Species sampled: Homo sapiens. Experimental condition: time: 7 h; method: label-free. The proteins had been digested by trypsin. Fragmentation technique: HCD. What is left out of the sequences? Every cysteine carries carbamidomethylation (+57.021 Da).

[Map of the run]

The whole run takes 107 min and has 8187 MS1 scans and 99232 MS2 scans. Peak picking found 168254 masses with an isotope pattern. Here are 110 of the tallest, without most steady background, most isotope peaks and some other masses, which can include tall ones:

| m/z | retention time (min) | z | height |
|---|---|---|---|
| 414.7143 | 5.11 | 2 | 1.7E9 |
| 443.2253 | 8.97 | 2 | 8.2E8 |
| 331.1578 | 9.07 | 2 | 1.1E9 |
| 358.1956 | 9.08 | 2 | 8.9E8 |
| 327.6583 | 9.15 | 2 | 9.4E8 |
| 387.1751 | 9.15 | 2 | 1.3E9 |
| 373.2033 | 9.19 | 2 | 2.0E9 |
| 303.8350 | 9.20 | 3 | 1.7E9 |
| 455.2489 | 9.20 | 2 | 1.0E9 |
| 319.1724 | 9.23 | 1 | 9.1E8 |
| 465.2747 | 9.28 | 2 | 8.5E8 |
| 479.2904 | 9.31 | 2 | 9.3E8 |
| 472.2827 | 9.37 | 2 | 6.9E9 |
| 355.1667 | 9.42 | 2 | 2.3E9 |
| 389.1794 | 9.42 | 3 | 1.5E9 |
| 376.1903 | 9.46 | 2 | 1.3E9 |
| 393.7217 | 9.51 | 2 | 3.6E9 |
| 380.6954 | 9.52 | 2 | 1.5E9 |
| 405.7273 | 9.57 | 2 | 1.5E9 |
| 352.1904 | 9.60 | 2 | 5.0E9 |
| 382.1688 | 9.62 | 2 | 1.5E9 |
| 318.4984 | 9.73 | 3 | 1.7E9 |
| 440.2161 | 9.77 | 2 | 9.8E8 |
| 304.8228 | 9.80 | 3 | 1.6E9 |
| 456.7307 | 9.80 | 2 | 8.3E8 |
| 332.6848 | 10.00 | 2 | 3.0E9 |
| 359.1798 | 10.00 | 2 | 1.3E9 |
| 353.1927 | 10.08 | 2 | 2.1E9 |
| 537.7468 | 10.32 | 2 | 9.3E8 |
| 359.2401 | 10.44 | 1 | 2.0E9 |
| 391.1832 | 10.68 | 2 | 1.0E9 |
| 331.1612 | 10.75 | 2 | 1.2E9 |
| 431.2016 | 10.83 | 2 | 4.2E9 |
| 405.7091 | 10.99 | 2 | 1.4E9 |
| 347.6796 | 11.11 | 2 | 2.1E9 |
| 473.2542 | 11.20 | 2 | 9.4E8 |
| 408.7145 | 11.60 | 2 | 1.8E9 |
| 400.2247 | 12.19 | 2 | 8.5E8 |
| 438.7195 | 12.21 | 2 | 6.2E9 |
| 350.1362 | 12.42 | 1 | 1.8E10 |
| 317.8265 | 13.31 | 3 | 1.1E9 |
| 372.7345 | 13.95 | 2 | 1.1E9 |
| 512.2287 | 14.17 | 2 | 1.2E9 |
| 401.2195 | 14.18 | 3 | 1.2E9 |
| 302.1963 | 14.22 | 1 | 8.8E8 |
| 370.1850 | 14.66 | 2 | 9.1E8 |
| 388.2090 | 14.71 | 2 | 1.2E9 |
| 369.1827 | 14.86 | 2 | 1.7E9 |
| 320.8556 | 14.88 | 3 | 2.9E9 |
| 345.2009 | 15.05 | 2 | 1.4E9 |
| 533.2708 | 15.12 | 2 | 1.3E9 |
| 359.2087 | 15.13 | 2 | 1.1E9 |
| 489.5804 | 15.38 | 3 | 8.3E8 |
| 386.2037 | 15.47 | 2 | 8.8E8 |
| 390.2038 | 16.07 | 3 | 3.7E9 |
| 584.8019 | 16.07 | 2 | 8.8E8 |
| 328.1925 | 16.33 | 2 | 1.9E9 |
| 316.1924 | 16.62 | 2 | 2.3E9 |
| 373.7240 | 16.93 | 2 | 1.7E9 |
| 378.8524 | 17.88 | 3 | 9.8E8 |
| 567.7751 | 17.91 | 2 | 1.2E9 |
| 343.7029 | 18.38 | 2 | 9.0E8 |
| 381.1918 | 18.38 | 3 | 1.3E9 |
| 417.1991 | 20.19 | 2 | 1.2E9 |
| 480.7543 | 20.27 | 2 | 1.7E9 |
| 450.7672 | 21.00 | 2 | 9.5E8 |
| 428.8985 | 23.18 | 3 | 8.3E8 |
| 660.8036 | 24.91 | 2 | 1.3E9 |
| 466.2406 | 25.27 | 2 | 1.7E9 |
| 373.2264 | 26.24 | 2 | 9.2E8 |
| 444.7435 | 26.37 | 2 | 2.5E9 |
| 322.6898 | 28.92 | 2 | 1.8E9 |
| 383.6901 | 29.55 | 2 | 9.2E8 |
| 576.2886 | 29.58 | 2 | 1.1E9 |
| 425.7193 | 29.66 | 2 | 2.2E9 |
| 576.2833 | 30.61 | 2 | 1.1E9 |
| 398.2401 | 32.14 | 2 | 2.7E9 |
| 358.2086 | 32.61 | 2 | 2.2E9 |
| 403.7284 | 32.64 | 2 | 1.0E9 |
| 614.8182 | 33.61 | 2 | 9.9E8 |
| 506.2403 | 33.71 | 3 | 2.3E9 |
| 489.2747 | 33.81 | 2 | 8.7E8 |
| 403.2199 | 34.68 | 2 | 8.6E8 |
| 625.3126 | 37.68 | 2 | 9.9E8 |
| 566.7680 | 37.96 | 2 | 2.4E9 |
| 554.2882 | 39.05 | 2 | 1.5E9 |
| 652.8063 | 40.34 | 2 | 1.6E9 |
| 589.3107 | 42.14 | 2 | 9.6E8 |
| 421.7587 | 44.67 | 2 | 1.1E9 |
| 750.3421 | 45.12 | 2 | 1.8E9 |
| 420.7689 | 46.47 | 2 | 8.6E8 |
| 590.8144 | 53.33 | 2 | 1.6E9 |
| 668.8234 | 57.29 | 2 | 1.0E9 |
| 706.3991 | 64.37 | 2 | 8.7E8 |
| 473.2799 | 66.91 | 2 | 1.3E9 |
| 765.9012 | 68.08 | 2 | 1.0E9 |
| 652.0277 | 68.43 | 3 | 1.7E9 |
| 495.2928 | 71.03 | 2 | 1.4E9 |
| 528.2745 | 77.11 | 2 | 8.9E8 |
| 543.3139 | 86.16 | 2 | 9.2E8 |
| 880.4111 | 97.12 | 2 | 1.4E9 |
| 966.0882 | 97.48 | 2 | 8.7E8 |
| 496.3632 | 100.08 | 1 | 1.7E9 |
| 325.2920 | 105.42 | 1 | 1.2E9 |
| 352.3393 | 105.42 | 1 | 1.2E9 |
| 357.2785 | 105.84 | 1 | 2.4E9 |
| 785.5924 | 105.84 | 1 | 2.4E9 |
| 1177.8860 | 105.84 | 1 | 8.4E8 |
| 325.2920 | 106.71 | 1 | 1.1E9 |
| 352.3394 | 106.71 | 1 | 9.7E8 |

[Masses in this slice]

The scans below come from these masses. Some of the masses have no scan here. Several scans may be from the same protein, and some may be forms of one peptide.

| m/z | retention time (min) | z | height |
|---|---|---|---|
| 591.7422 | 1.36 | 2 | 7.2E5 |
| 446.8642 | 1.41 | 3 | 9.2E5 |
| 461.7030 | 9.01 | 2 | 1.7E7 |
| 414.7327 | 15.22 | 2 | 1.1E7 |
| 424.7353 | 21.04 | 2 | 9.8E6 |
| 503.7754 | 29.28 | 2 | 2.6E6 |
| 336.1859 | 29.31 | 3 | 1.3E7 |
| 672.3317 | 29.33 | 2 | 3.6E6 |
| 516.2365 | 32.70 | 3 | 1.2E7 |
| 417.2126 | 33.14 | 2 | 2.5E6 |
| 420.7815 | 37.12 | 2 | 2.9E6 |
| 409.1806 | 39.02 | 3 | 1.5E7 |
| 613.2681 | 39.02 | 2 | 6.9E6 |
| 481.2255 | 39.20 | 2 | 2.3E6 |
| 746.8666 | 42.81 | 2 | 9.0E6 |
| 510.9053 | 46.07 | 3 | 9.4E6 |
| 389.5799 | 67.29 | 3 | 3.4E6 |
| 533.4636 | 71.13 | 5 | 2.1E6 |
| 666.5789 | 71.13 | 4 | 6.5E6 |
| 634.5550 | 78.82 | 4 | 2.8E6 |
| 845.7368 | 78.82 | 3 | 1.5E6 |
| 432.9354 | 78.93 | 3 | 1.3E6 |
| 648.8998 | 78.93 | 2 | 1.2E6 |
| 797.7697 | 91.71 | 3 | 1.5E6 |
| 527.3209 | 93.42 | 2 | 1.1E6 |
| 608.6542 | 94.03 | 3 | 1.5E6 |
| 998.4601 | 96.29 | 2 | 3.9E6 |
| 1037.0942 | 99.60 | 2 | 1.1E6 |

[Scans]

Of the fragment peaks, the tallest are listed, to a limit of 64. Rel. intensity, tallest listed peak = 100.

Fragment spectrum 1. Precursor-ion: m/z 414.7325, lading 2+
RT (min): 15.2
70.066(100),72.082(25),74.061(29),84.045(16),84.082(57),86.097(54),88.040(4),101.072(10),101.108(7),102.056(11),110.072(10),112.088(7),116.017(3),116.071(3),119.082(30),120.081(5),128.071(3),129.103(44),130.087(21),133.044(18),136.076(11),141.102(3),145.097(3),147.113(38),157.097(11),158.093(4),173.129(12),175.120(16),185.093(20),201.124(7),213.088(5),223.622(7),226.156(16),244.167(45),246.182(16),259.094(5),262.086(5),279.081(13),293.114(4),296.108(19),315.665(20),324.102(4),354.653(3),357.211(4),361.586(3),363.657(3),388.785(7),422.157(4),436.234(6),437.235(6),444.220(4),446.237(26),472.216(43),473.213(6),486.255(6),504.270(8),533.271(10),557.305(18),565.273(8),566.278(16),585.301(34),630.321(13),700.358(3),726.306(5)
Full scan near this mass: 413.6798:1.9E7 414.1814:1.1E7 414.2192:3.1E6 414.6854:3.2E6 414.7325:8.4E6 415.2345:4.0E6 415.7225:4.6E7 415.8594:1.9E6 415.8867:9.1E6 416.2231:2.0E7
Marked peaks: immonium P (70.07) | immonium E-H2O (84.05) | immonium K-NH3 (84.08) | immonium L/I (86.10) | immonium D (88.04) | immonium K (101.11) | immonium E (102.06) | immonium R-NH3 (112.09) | y1-H2O (129.10) | y1-NH3 (130.09) | y1 (147.11) | y2-H2O (226.16) | y2 (244.17) | a4 (444.22) | b4 (472.22) | a5 (557.31) | b5 (585.30)
Candidate: RDAELPK
Chance of being right: 65%
From: Bifunctional polynucleotide phosphatase/kinase (PNKP, Q96T60), if the peptide is right

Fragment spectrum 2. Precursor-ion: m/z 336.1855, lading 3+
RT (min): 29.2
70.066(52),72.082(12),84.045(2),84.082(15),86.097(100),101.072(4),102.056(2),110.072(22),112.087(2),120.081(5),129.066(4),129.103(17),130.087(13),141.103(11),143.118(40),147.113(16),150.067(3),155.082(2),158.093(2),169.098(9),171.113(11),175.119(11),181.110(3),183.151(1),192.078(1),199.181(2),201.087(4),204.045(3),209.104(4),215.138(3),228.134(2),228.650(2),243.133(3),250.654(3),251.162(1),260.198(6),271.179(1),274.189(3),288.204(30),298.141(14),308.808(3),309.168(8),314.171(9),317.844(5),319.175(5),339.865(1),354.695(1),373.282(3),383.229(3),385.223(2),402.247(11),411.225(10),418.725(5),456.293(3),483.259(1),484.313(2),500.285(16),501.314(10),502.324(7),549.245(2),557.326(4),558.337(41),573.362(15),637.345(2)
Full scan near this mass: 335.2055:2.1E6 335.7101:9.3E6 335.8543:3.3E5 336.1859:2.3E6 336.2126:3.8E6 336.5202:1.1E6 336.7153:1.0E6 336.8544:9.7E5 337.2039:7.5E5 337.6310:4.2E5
Marked peaks: immonium P (70.07) | immonium L/I (86.10) | internal GA-CO (101.07) | immonium H (110.07) | immonium R-NH3 (112.09) | internal GA (129.07) | a2 (143.12) | y1-NH3 (158.09) | b2 (171.11) | y1 (175.12) | internal AH-CO (181.11) | internal AH (209.10) | b3 (228.13) | y2-NH3 (271.18) | y2 (288.20) | y5(2+) (319.18) | y6(2+) (354.70) | y3-H2O (385.22) | y8(2+) (418.73) | y4-NH3 (483.26) | y4 (500.29) | y5 (637.35)
Candidate: GLGAAHPDLR
Chance of being right: 99%
From: CCAAT/enhancer-binding protein alpha (CEBPA, P49715)

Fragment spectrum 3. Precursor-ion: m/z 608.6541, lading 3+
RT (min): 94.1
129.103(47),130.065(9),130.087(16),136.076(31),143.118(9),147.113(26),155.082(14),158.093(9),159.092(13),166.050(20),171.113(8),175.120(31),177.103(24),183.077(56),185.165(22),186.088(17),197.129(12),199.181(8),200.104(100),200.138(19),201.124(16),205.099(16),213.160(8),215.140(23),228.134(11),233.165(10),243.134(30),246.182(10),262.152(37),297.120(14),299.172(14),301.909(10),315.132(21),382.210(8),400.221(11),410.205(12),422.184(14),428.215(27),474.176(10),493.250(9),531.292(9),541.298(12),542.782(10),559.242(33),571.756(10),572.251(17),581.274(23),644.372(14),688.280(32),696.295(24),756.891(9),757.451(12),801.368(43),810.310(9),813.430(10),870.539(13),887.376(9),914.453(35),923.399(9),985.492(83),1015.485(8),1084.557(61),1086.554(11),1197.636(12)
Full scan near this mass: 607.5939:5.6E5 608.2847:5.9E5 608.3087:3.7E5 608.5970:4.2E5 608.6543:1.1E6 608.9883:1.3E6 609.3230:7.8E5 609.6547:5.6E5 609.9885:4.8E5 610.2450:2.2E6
Marked peaks: internal VA-CO (143.12) | y1-NH3 (158.09) | internal VA (171.11) | y1 (175.12) | b2-NH3 (183.08) | internal IV-CO (185.17) | internal AN (186.09) | b2 (200.10) | internal IV (213.16) | internal IE-CO (215.14) | internal NI (228.13) | internal IE (243.13) | y2 (262.15) | internal EAN-H2O (297.12) | internal ANI (299.17) | internal EAN (315.13) | y3 (422.18) | internal IEAN (428.22) | y8(2+) (493.25) | y9(2+) (542.78) | y4 (559.24) | y5 (688.28) | y6 (801.37) | y7 (914.45) | y8 (985.49) | y9 (1084.56) | y10 (1197.64)
Candidate: AQIEANIVALLEHCSR
Chance of being right: 99%
From: Intraflagellar transport protein 74 homolog (IFT74, Q96LB3)

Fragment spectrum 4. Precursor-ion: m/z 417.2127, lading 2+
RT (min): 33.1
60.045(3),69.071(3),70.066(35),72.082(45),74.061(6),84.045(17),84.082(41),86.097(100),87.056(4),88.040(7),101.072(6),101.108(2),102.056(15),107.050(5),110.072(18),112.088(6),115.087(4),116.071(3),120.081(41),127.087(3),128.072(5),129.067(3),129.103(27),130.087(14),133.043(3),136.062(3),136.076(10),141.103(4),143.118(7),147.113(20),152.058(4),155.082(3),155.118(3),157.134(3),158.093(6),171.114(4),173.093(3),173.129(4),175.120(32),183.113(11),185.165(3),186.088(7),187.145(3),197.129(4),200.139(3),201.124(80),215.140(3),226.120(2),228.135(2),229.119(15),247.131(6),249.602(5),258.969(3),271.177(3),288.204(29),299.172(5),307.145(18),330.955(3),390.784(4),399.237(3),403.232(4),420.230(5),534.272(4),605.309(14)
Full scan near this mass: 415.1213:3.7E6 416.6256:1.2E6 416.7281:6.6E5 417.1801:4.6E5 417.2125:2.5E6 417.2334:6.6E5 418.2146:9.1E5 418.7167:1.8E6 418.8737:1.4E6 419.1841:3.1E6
Marked peaks: immonium K-NH3 (84.08) | immonium L/I (86.10) | immonium N (87.06) | a1 (88.04) | immonium K (101.11) | y1-H2O (129.10) | y1-NH3 (130.09) | immonium C(cam) (133.04) | y1 (147.11) | a2 (201.12) | b2 (229.12) | internal LAN (299.17) | y2 (307.15) | y3 (420.23) | y4 (534.27) | y5 (605.31)
Candidate: DLANICK
Chance of being right: 80%
From: Complex I assembly factor TIMMDC1, mitochondrial (TIMMDC1, Q9NPL8), if the peptide is right

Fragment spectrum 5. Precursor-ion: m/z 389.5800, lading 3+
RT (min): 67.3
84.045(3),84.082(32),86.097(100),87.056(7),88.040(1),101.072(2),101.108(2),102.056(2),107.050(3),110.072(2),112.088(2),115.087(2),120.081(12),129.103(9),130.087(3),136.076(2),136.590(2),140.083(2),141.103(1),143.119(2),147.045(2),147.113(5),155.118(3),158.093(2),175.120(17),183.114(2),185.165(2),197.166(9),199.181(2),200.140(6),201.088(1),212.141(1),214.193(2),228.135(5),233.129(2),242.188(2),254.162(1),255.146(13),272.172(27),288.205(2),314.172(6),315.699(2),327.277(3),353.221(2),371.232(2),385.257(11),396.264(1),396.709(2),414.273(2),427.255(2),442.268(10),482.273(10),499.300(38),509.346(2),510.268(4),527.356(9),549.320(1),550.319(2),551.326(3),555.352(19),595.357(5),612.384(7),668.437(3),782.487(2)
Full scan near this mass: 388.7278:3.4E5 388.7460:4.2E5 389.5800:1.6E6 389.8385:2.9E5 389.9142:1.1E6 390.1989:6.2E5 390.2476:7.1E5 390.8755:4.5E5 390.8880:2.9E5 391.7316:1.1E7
Marked peaks: immonium E-H2O (84.05) | immonium K-NH3 (84.08) | immonium L/I (86.10) | immonium N (87.06) | a1 (101.11) | immonium E (102.06) | immonium R-NH3 (112.09) | y2(2+) (136.59) | y1-NH3 (158.09) | y1 (175.12) | internal LN-CO (200.14) | internal EA (201.09) | a2 (214.19) | internal LN (228.14) | b2 (242.19) | y2-H2O (254.16) | y2-NH3 (255.15) | y2 (272.17) | internal IEA (314.17) | b3-H2O (353.22) | b3 (371.23) | y3 (385.26) | a4 (414.27) | internal IEAL (427.26) | b4 (442.27) | y4-NH3 (482.27) | y4 (499.30) | a5 (527.36) | b5 (555.35) | y5-NH3 (595.36) | y5 (612.38) | b6 (668.44) | b7 (782.49)
Candidate: KIEALLNLPR
Chance of being right: 99%
From: Complex I assembly factor TIMMDC1, mitochondrial (TIMMDC1, Q9NPL8)

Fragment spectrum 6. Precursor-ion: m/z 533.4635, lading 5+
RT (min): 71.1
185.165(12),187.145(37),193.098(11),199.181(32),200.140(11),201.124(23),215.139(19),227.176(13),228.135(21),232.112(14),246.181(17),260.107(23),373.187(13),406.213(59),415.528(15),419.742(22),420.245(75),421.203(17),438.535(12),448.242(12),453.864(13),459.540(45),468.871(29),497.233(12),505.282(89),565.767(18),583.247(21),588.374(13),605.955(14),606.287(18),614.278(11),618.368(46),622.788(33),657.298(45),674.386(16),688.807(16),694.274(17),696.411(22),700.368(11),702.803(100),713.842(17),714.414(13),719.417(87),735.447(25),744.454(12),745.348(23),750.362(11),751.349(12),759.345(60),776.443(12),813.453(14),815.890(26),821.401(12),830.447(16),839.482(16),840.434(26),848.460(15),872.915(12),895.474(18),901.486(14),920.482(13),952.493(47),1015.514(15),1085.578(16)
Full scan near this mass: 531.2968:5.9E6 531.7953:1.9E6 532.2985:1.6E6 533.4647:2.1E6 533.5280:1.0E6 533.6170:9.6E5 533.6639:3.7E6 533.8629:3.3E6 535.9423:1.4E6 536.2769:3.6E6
Marked peaks: internal TL-CO (187.15) | internal IL-CO (199.18) | internal LN-CO (200.14) | internal TL (215.14) | internal IL (227.18) | internal LN (228.14) | internal VC-CO (232.11) | y2 (246.18) | internal VC (260.11) | y3 (406.21) | b11(3+) (415.53) | b12(3+) (468.87) | y4 (505.28) | b10(2+) (565.77) | b5 (583.25) | b16(3+) (605.96) | b16(3+)+i (606.29) | b11-NH3(2+) (614.28) | y5 (618.37) | b11(2+) (622.79) | b12(2+) (702.80) | y6 (719.42) | b13(2+) (759.35) | b14(2+) (815.89) | y7-H2O (830.45) | y7 (848.46) | b15(2+) (872.92) | y8-H2O (901.49)
Candidate: KDDSHPVHVDNCILNAETLVCVK
Chance of being right: 99%
From: Prolyl 3-hydroxylase 1 (P3H1, Q32P28)

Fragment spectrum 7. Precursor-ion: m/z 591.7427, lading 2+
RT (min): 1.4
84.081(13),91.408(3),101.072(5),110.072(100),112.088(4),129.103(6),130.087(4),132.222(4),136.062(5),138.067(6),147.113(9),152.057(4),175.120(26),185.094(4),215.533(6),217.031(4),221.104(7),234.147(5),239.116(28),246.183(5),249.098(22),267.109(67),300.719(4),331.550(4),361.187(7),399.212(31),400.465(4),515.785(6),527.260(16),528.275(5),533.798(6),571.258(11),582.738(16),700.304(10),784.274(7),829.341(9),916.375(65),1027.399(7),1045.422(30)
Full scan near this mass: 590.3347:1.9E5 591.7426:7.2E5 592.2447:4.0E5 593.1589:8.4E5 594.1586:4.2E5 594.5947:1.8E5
Marked peaks: immonium H (110.07) | immonium R-NH3 (112.09) | y1 (175.12) | a2 (239.12) | b2-H2O (249.10) | b2 (267.11) | y3 (399.21) | y5 (571.26) | prec-H2O(2+) (582.74) | y6 (700.30) | b7 (784.27) | y7 (829.34) | y8 (916.38) | y9-H2O (1027.40) | y9 (1045.42)
Candidate: HESEEGDSHR
Chance of being right: 99%
From: Pre-mRNA 3'-end-processing factor FIP1 (FIP1L1, Q6UN15)

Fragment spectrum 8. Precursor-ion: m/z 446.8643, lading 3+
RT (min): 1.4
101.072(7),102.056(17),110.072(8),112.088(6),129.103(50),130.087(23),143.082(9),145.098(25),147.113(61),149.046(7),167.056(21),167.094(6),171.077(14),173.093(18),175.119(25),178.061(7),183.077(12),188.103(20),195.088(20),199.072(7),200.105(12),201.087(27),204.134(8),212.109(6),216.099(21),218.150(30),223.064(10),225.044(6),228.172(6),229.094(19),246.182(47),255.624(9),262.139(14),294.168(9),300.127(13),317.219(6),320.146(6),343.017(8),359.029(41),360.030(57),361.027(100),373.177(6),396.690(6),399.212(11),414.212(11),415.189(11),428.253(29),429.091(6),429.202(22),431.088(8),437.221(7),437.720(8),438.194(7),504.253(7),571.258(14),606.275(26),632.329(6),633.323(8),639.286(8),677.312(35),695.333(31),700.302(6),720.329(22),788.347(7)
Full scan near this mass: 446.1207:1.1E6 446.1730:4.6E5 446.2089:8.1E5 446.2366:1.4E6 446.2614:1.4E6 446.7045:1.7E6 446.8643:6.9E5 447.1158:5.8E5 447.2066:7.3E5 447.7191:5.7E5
Against scan 7, this peptide measures about 156.10 Da heavier. Shared peaks include scan 7's y1, y3, y5 and y6.
Marked peaks: immonium E (102.06) | immonium H (110.07) | immonium R-NH3 (112.09) | y1 (175.12) | b3(2+) (212.11) | b4(2+) (255.62) | b2 (294.17) | b5(2+) (320.15) | y3 (399.21) | y5 (571.26) | b5 (639.29) | y6 (700.30)
Candidate: RHESEEGDSHR
Chance of being right: 90%
From: Pre-mRNA 3'-end-processing factor FIP1 (FIP1L1, Q6UN15)

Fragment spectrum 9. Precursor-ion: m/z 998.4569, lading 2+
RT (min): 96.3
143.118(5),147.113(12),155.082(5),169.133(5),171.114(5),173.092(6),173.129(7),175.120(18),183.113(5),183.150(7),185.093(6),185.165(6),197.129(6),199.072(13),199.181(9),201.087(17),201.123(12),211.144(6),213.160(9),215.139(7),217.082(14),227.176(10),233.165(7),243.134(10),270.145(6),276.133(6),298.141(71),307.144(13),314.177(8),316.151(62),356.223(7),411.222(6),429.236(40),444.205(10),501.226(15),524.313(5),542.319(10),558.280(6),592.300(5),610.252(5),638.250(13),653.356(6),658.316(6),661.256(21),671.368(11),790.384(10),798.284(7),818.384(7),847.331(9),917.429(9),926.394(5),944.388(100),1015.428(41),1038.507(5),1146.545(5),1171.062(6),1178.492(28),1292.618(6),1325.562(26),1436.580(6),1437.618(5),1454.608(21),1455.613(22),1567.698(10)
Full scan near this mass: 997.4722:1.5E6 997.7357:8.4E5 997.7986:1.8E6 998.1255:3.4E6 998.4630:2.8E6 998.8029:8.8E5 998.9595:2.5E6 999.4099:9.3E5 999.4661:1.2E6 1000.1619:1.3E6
Marked peaks: y1 (147.11) | internal TV-CO (173.13) | internal TV-H2O (183.11) | internal VL-CO (185.17) | b2-H2O (199.07) | internal LL-CO (199.18) | internal TV (201.12) | internal VL (213.16) | internal LE-CO (215.14) | b2 (217.08) | internal LL (227.18) | internal LE (243.13) | b3-H2O (298.14) | y2 (307.14) | b3 (316.15) | b4-H2O (411.22) | b4 (429.24) | y3 (444.21) | y4 (501.23) | b5-H2O (524.31) | b5 (542.32) | internal PWCGH (638.25) | b6-H2O (653.36) | y5 (661.26) | b6 (671.37) | internal PWCGHC (798.28) | y6 (847.33) | y7 (944.39) | y8 (1015.43) | y9 (1178.49) | y10 (1325.56) | y11-H2O (1436.58) | y11 (1454.61) | y11+i (1455.61) | y12 (1567.70)
Candidate: DTVLLEFYAPWCGHCK
Chance of being right: 99%
From: Protein disulfide-isomerase A4 (PDIA4, P13667)

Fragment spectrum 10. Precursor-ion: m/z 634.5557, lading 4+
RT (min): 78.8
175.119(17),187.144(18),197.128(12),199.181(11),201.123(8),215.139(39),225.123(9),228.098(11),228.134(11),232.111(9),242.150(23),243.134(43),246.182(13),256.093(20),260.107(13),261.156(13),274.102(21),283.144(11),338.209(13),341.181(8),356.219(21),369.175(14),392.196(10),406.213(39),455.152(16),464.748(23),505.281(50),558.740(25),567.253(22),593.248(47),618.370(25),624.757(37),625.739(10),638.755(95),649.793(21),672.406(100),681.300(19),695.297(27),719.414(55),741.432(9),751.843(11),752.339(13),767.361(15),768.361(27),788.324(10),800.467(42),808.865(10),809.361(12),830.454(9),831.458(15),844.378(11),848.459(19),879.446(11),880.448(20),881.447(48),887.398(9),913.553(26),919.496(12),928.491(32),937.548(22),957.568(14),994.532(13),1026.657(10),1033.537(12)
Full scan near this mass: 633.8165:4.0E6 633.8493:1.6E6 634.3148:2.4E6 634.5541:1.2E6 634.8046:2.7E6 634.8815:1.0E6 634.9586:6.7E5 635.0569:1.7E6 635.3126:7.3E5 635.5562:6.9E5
Against scan 6, the neutral mass is about 128.09 Da lighter. Recurring here: scan 6's y2, y3, y4, y5, y6 and y7. Moved by the same mass, divided by the ion's charge: that scan's b5 to 455.15 (b4 here), b11(2+) to 558.74 (b10(2+) here), b12(2+) to 638.76 (b11(2+) here), b13(2+) to 695.30 (b12(2+) here), b14(2+) to 751.84 (b13(2+) here).
Marked peaks: y2 (246.18) | y3 (406.21) | b4 (455.15) | y4 (505.28) | b10(2+) (558.74) | y5 (618.37) | b11(2+) (638.76) | b12(2+) (695.30) | y6 (719.41) | b13(2+) (751.84) | b13(2+)+i (752.34) | b7 (788.32) | b14(2+) (808.87) | b14(2+)+i (809.36) | y7-H2O (830.45) | b15(2+) (844.38) | y7 (848.46) | b8 (887.40) | y8 (919.50) | y9 (1033.54)
Candidate: DDSHPVHVDNCILNAETLVCVK
Chance of being right: 99%
From: Prolyl 3-hydroxylase 1 (P3H1, Q32P28)
Further peaks fit a co-eluting peptide: ELLLQPVTISR, charge 2, m/z 634.88; its peaks: y1 (175.12) | b2 (243.13) | b3 (356.22) | y6 (672.41) | y7 (800.47) | y8 (913.55)

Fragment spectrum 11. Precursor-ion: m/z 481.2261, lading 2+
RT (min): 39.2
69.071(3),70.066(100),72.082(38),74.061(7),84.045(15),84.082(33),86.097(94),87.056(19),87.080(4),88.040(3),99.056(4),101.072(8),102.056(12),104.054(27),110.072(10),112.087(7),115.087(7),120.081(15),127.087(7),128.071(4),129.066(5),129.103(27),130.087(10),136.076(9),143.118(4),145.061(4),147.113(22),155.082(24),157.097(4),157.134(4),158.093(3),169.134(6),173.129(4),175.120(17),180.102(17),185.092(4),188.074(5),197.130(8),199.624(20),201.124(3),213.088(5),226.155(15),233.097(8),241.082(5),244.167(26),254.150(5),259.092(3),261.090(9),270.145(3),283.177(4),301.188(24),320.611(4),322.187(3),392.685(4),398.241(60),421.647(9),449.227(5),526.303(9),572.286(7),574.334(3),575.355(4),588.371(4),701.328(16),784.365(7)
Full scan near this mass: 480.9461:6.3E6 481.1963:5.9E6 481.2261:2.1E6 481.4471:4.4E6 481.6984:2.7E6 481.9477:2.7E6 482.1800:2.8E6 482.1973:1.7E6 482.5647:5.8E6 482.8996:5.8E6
Marked peaks: immonium E-H2O (84.05) | immonium L/I (86.10) | immonium E (102.06) | immonium M (104.05) | immonium R-NH3 (112.09) | immonium F (120.08) | immonium Y (136.08) | y1-NH3 (158.09) | y1 (175.12) | b2-CH4SO (197.13) | y2 (322.19) | prec-CH4SO(2+) (449.23) | y4 (572.29) | y5 (701.33) | y6-CH4SO (784.37)
Candidate: IM(ox)ESYFR
Chance of being right: 95%
From: Prolyl 3-hydroxylase 1 (P3H1, Q32P28)

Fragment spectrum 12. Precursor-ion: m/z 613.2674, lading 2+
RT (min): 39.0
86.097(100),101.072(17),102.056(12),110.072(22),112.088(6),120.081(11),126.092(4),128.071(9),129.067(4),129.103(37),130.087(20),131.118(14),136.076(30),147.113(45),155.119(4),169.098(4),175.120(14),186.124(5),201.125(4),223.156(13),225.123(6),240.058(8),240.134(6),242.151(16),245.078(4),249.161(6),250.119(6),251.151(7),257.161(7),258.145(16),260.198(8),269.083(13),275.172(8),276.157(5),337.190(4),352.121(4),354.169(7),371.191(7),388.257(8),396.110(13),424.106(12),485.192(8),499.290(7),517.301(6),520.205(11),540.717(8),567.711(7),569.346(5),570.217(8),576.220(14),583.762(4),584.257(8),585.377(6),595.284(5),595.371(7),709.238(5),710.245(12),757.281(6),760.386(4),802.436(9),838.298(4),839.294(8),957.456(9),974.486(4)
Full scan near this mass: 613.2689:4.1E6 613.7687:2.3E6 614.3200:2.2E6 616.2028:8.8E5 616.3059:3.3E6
Marked peaks: immonium L/I (86.10) | immonium Q (101.07) | immonium E (102.06) | y1-H2O (129.10) | y1-NH3 (130.09) | y1 (147.11) | b2-NH3 (225.12) | b2 (242.15) | y2-H2O (257.16) | y2-NH3 (258.15) | y2 (275.17) | y3 (388.26) | a3 (396.11) | b3 (424.11) | y4-H2O (499.29) | y4 (517.30) | b6 (709.24) | y7 (802.44)
Candidate: IQEVADELQK with an iron(III) ion in place of three protons (+52.911 Da); the site is not settled
Chance of being right: 90%
From: ADP-ribosylation factor 4 (ARF4, P18085)

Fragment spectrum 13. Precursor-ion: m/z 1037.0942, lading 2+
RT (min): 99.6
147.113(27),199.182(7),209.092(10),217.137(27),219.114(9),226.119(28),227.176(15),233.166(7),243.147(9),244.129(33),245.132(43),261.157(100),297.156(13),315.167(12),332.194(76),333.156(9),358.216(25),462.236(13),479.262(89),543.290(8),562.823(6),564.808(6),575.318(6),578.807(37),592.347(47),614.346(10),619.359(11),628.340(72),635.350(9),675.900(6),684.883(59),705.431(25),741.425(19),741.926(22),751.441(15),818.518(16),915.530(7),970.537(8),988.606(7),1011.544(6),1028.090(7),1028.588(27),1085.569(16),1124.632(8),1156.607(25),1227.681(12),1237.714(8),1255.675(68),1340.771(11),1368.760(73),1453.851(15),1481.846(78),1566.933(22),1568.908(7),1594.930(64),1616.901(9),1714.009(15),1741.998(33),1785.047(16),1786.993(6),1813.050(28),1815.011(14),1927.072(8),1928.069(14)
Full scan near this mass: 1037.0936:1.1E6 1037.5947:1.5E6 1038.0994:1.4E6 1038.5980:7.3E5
Marked peaks: y1 (147.11) | internal LL-CO (199.18) | a2 (217.14) | internal FA (219.11) | internal LL (227.18) | y2-H2O (243.15) | y2-NH3 (244.13) | b2 (245.13) | y2 (261.16) | y3-NH3 (315.17) | y3 (332.19) | internal FAN (333.16) | b3 (358.22) | y4-NH3 (462.24) | y4 (479.26) | b9(2+) (543.29) | y5-NH3 (575.32) | b10(2+) (578.81) | y5 (592.35) | b11(2+) (628.34) | b12(2+) (684.88) | y6 (705.43) | b13(2+) (741.43) | b13(2+)+i (741.93) | y13(2+) (751.44) | y7 (818.52) | b8 (970.54) | prec-H2O(2+) (1028.09) | prec-NH3(2+) (1028.59) | b9 (1085.57) | b10 (1156.61) | a11 (1227.68) | b11 (1255.68) | a12 (1340.77) | b12 (1368.76) | a13 (1453.85) | b13 (1481.85) | a14 (1566.93) | b14 (1594.93) | y14 (1616.90) | a15 (1714.01) | b15 (1742.00) | b17 (1927.07) | b17+i (1928.07)
Candidate: MLLVDELRDAVLLLFANK
Chance of being right: 99%
From: ADP-ribosylation factor 4 (ARF4, P18085)

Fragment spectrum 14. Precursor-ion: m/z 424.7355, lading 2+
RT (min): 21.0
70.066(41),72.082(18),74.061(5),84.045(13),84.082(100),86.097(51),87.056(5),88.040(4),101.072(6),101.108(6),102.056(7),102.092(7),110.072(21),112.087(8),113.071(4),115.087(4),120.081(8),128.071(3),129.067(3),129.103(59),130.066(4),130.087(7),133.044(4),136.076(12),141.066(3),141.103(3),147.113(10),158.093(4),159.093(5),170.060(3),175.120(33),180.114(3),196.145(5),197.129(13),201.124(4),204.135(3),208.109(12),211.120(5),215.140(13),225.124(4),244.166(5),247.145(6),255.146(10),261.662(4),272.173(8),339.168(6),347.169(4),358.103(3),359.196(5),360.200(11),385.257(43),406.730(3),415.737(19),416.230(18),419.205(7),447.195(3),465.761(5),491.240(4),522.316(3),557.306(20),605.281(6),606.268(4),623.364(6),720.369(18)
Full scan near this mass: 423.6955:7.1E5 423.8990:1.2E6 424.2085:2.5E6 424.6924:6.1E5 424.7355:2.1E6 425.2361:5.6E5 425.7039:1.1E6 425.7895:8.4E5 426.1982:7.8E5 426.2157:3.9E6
Marked peaks: immonium P (70.07) | immonium K-NH3 (84.08) | immonium L/I (86.10) | immonium D (88.04) | a1 (101.11) | immonium R-NH3 (112.09) | immonium Y (136.08) | y1-NH3 (158.09) | y1 (175.12) | y2-NH3 (255.15) | y2 (272.17) | y3 (385.26) | y5 (557.31) | y6 (720.37)
Candidate: KYGDIPR
Chance of being right: 99%
From: U6 snRNA-associated Sm-like protein LSm1 (LSM1, O15116)

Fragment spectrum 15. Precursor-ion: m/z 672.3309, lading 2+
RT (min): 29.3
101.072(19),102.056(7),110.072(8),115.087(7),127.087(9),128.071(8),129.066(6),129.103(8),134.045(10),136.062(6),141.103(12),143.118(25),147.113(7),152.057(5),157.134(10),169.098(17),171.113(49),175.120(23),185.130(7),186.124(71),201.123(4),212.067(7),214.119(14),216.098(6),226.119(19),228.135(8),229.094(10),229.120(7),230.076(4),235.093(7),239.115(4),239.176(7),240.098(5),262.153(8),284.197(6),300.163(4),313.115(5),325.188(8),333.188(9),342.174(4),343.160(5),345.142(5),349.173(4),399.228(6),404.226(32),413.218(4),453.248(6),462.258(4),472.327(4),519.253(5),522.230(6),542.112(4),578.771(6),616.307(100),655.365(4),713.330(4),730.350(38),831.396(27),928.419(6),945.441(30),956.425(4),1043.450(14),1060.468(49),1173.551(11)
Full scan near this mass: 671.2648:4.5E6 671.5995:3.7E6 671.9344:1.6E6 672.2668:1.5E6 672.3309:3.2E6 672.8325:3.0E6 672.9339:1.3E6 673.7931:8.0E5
Marked peaks: a2 (143.12) | internal AI-CO (157.13) | b2 (171.11) | y1 (175.12) | internal AI (185.13) | internal ID-CO (201.12) | internal NT (216.10) | internal ID (229.12) | internal DN (230.08) | y2 (262.15) | b3 (284.20) | y3 (333.19) | internal IDN (343.16) | internal DAAS (345.14) | b4 (399.23) | y4 (404.23) | y5 (519.25) | y10-NH3(2+) (522.23) | y11-NH3(2+) (578.77) | y6 (616.31) | y7-NH3 (713.33) | y7 (730.35) | y8 (831.40) | y9-NH3 (928.42) | y9 (945.44) | y10-NH3 (1043.45) | y10 (1060.47) | y11 (1173.55)
Candidate: VAIDNTNPDAASR
Chance of being right: 99%
From: Bifunctional polynucleotide phosphatase/kinase (PNKP, Q96T60)

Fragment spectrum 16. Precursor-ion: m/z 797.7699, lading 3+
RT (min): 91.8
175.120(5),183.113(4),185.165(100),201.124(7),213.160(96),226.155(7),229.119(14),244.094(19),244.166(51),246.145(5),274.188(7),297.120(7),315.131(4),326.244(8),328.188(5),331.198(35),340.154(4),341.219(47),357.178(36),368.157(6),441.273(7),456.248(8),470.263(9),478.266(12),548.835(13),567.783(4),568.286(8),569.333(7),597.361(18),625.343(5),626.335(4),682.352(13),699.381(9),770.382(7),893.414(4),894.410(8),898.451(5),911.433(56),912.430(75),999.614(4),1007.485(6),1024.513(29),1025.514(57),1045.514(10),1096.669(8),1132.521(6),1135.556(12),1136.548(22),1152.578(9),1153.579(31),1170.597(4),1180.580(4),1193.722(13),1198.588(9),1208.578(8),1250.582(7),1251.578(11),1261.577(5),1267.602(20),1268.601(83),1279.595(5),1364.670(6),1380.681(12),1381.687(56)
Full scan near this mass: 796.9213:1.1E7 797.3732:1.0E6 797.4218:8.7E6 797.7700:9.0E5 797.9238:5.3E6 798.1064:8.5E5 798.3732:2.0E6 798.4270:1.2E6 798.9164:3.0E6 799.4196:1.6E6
Marked peaks: y10(2+) (548.84) | y11(2+) (597.36) | b6-NH3 (682.35) | b6 (699.38) | y9 (999.61) | y10 (1096.67) | a10 (1170.60) | b10-H2O (1180.58) | y11 (1193.72) | b10 (1198.59)
Candidate: VREVSQPDWTPPPEVTLVLTK
Chance of being right: 60%
From: Protein disulfide-isomerase A4 (PDIA4, P13667), if the peptide is right
Further peaks fit a co-eluting peptide: LVIDQIDNGFFSPK, charge 2, m/z 796.92; its peaks: b2 (213.16) | y2 (244.17) | b3 (326.24) | y3 (331.20) | b4 (441.27) | y4 (478.27) | b5 (569.33) | y8 (911.43) | y9 (1024.51) | y10 (1152.58) | y11 (1267.60) | y12 (1380.68)

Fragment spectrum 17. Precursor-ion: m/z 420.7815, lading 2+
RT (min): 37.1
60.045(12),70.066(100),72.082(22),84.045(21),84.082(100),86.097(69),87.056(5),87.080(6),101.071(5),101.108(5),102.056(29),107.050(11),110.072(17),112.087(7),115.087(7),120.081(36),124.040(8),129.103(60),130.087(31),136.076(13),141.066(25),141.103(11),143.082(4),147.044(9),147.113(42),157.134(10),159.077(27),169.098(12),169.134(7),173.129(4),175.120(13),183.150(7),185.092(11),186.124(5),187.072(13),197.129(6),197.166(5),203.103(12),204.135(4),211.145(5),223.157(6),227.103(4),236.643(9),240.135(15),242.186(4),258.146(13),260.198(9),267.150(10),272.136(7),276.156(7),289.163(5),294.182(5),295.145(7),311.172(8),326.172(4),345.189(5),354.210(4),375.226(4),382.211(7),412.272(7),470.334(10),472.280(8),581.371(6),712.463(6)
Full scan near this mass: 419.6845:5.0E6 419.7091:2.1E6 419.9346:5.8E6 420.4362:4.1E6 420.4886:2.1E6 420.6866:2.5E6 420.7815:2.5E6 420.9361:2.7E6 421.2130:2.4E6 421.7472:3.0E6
Marked peaks: immonium P (70.07) | immonium E-H2O (84.05) | immonium K-NH3 (84.08) | immonium L/I (86.10) | a1 (101.11) | immonium E (102.06) | y1-H2O (129.10) | y1-NH3 (130.09) | y1 (147.11) | b2 (242.19) | y2 (260.20) | prec-NH3(2+) (412.27) | y4 (470.33) | b5 (581.37) | y6 (712.46)
Candidate: KLEPILK
Chance of being right: 95%
From: Axin interactor, dorsalization-associated protein (AIDA, Q96BJ3)

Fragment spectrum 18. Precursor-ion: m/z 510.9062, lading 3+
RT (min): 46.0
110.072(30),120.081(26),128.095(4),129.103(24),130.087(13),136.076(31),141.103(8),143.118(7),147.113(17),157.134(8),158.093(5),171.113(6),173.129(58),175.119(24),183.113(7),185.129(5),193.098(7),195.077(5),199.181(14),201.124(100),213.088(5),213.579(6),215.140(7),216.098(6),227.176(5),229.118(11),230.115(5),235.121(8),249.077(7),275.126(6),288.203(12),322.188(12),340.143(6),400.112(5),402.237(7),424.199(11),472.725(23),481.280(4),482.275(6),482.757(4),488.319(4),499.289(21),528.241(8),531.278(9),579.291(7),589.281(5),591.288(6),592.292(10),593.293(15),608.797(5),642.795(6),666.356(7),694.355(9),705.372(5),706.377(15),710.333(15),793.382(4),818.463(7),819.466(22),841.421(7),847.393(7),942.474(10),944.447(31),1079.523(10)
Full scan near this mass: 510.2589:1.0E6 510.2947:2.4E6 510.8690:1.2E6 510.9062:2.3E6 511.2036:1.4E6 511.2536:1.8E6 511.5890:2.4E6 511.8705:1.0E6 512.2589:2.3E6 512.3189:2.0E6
Marked peaks: immonium H (110.07) | immonium F (120.08) | y1-NH3 (158.09) | y1 (175.12) | a2 (201.12) | b2 (229.12) | y2 (322.19) | y6(2+) (424.20) | y7(2+) (472.73) | y8-NH3(2+) (528.24) | y4 (579.29) | y10-H2O(2+) (642.80) | y5 (710.33) | y6 (847.39) | y7 (944.45)
Candidate: DLETQPHMQEFR
Chance of being right: 99%
From: Prolyl 3-hydroxylase 1 (P3H1, Q32P28)

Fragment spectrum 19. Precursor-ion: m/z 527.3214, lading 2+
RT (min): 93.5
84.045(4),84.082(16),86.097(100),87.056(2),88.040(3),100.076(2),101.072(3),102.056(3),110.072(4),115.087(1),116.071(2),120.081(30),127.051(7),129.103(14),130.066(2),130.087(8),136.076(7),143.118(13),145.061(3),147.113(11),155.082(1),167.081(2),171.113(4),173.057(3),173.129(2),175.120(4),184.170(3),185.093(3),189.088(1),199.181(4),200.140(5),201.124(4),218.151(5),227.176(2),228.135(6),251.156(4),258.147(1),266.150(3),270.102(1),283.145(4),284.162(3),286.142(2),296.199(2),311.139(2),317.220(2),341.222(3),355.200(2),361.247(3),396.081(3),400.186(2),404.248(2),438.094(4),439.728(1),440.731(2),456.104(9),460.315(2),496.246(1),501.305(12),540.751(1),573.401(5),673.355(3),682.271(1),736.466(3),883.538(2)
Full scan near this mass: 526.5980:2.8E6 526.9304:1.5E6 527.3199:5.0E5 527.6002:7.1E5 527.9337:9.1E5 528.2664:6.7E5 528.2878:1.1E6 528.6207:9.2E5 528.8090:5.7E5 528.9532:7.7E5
Marked peaks: immonium K-NH3 (84.08) | immonium L/I (86.10) | immonium F (120.08) | y1-H2O (129.10) | y1-NH3 (130.09) | immonium Y (136.08) | a2 (143.12) | y1 (147.11) | b2 (171.11) | internal VT-CO (173.13) | internal VT (201.12) | internal FY-CO (283.15) | internal FY (311.14) | y3 (361.25) | y4 (460.32) | y5 (573.40) | y6 (736.47) | y7 (883.54)
Candidate: GLFYLVTIK
Chance of being right: 99%
From: Methyltransferase HEMK2 (HEMK2, Q9Y5N5)

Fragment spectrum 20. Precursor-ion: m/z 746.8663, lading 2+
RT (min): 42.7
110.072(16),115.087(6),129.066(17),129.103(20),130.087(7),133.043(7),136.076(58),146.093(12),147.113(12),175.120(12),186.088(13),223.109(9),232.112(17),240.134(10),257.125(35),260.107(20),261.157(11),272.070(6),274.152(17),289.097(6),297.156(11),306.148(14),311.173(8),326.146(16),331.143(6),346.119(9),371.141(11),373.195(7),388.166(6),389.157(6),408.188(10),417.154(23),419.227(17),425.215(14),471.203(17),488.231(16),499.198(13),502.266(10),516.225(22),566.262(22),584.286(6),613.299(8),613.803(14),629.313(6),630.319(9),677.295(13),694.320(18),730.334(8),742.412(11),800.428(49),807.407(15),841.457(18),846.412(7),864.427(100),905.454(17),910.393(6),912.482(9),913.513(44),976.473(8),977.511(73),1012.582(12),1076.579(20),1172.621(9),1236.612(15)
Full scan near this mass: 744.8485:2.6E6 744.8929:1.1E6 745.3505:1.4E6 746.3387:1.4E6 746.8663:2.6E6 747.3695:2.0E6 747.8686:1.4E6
Marked peaks: b2 (129.07) | y1-H2O (129.10) | y1-NH3 (130.09) | immonium C(cam) (133.04) | y1 (147.11) | internal GQ (186.09) | internal CV-CO (232.11) | b3 (257.13) | internal CV (260.11) | y2 (261.16) | internal QC (289.10) | internal GQC (346.12) | internal QCV (388.17) | b4 (417.15) | y4 (419.23) | a5 (488.23) | b5-NH3 (499.20) | y5-CH4SO (502.27) | b5 (516.23) | y5 (566.26) | b6 (629.31) | y6-CH4SO (630.32) | y6-NH3 (677.30) | y6 (694.32) | y8-CH4SO (800.43) | y7 (807.41) | y8-H2O (846.41) | y8 (864.43) | y9-CH4SO (913.51) | y9 (977.51) | y10-CH4SO (1012.58) | y10 (1076.58) | y11 (1236.61)
Candidate: AGQCVIGLQM(ox)GTNK
Chance of being right: 99%
From: Calponin-2 (CNN2, Q99439)

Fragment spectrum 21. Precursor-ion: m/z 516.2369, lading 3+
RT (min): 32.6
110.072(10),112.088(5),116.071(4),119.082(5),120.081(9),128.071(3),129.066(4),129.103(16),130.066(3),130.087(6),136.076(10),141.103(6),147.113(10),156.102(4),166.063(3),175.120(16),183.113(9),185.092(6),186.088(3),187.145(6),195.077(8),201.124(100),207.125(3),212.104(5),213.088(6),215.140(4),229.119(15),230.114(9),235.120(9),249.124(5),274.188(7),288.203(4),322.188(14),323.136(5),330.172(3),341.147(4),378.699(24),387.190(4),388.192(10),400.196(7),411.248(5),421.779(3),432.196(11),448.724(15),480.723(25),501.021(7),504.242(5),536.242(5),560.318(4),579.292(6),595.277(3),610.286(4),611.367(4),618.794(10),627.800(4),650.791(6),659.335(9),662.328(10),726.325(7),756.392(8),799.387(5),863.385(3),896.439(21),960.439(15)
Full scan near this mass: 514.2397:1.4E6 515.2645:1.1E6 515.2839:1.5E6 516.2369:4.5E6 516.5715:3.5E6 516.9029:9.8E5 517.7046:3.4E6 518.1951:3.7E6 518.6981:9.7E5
Relative to scan 18, this peptide measures about 15.99 Da heavier. Recurring here: scan 18's b2, y1, y2 and y4. Moved by the same mass, divided by the ion's charge: that scan's y5 to 726.33, y6 to 863.39, y6(2+) to 432.20, y7 to 960.44, y7(2+) to 480.72.
Marked peaks: immonium H (110.07) | immonium R-NH3 (112.09) | immonium F (120.08) | y1 (175.12) | a2 (201.12) | internal PH-CO (207.13) | internal TQ-H2O (212.10) | b2 (229.12) | internal TQ (230.11) | internal PH (235.12) | y2 (322.19) | y6-CH4SO(2+) (400.20) | y6(2+) (432.20) | y7-CH4SO(2+) (448.72) | y7(2+) (480.72) | y8-NH3(2+) (536.24) | y4 (579.29) | y9(2+) (595.28) | y10-H2O(2+) (650.79) | y5-CH4SO (662.33) | y5 (726.33) | y6-CH4SO (799.39) | y6 (863.39) | y7-CH4SO (896.44) | y7 (960.44)
Candidate: DLETQPHM(ox)QEFR
Chance of being right: 99%
From: Prolyl 3-hydroxylase 1 (P3H1, Q32P28)

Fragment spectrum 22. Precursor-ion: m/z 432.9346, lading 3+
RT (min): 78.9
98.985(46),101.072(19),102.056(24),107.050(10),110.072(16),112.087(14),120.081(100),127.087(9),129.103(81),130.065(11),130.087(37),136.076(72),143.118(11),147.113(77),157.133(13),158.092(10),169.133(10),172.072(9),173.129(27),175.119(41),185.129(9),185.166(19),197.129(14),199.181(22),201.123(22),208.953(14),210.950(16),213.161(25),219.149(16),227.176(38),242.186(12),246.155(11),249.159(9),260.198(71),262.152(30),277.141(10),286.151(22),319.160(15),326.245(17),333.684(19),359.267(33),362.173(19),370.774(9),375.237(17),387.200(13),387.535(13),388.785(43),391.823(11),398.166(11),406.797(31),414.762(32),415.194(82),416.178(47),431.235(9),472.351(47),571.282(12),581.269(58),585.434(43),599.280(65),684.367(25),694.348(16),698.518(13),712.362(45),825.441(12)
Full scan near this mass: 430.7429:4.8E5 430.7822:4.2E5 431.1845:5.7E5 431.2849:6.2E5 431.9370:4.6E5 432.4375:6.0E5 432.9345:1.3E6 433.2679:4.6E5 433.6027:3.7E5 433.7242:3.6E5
Marked peaks: immonium E (102.06) | immonium R-NH3 (112.09) | y1-H2O (129.10) | y1-NH3 (130.09) | y1 (147.11) | y2-H2O (242.19) | y2 (260.20) | b2 (286.15) | internal LLV (326.25) | y3 (359.27) | a3 (387.20) | b3-NH3 (398.17) | b3 (415.19) | y4 (472.35) | a5 (571.28) | b5-H2O (581.27) | y5 (585.43) | b5 (599.28) | a6 (684.37) | b6-H2O (694.35) | y6 (698.52) | b6 (712.36) | b7 (825.44)
Candidate: REEPSLLLVLK
Chance of being right: 99%
From: Inositol hexakisphosphate and diphosphoinositol-pentakisphosphate kinase 2 (PPIP5K2, O43314)

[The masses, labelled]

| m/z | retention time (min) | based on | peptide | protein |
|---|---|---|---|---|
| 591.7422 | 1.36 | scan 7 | HESEEGDSHR | FIP1L1 |
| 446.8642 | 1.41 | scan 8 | RHESEEGDSHR | FIP1L1 |
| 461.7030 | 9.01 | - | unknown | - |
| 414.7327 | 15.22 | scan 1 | RDAELPK (uncertain) | PNKP, if the peptide is right |
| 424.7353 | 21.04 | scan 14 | KYGDIPR | LSM1 |
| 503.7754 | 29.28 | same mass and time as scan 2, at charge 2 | GLGAAHPDLR | CEBPA |
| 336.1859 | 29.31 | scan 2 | GLGAAHPDLR | CEBPA |
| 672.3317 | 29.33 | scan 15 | VAIDNTNPDAASR | PNKP |
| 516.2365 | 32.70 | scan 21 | DLETQPHM(ox)QEFR | P3H1 |
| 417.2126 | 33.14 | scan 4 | DLANICK (uncertain) | TIMMDC1, if the peptide is right |
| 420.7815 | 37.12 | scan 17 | KLEPILK | AIDA |
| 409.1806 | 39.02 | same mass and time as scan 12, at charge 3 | IQEVADELQK, carrying an iron(III) ion in place of three protons (+52.911 Da) at an undetermined site | ARF4 |
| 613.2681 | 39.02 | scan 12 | IQEVADELQK, carrying an iron(III) ion in place of three protons (+52.911 Da) at an undetermined site | ARF4 |
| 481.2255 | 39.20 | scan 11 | IM(ox)ESYFR | P3H1 |
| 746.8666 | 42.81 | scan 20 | AGQCVIGLQM(ox)GTNK | CNN2 |
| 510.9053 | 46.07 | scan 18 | DLETQPHMQEFR | P3H1 |
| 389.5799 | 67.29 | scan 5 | KIEALLNLPR | TIMMDC1 |
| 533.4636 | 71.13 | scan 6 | KDDSHPVHVDNCILNAETLVCVK | P3H1 |
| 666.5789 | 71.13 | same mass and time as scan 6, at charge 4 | KDDSHPVHVDNCILNAETLVCVK | P3H1 |
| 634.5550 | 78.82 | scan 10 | DDSHPVHVDNCILNAETLVCVK | P3H1 |
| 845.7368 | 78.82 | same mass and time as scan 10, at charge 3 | DDSHPVHVDNCILNAETLVCVK | P3H1 |
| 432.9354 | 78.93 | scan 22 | REEPSLLLVLK | PPIP5K2 |
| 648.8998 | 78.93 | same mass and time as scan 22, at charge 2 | REEPSLLLVLK | PPIP5K2 |
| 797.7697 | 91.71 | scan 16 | VREVSQPDWTPPPEVTLVLTK (uncertain) | PDIA4, if the peptide is right |
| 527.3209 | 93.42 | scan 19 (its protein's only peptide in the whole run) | GLFYLVTIK | HEMK2 (rests on one peptide) |
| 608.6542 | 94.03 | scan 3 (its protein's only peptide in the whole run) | AQIEANIVALLEHCSR | IFT74 (rests on one peptide) |
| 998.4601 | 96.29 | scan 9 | DTVLLEFYAPWCGHCK | PDIA4 |
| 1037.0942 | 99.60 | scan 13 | MLLVDELRDAVLLLFANK | ARF4 |

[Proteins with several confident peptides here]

- Scans 6, 10, 11, 18 and 21: 4 peptides of Prolyl 3-hydroxylase 1 (P3H1, Q32P28). These scans cover residues 199-210, 548-554 and 580-602 of its 736 residues.
- Scans 7 and 8: 2 peptides of Pre-mRNA 3'-end-processing factor FIP1 (FIP1L1, Q6UN15). These scans cover residues 551-561 of its 594 residues.
- Scans 12 and 13: 2 peptides of ADP-ribosylation factor 4 (ARF4, P18085). These scans cover residues 100-127 of its 180 residues.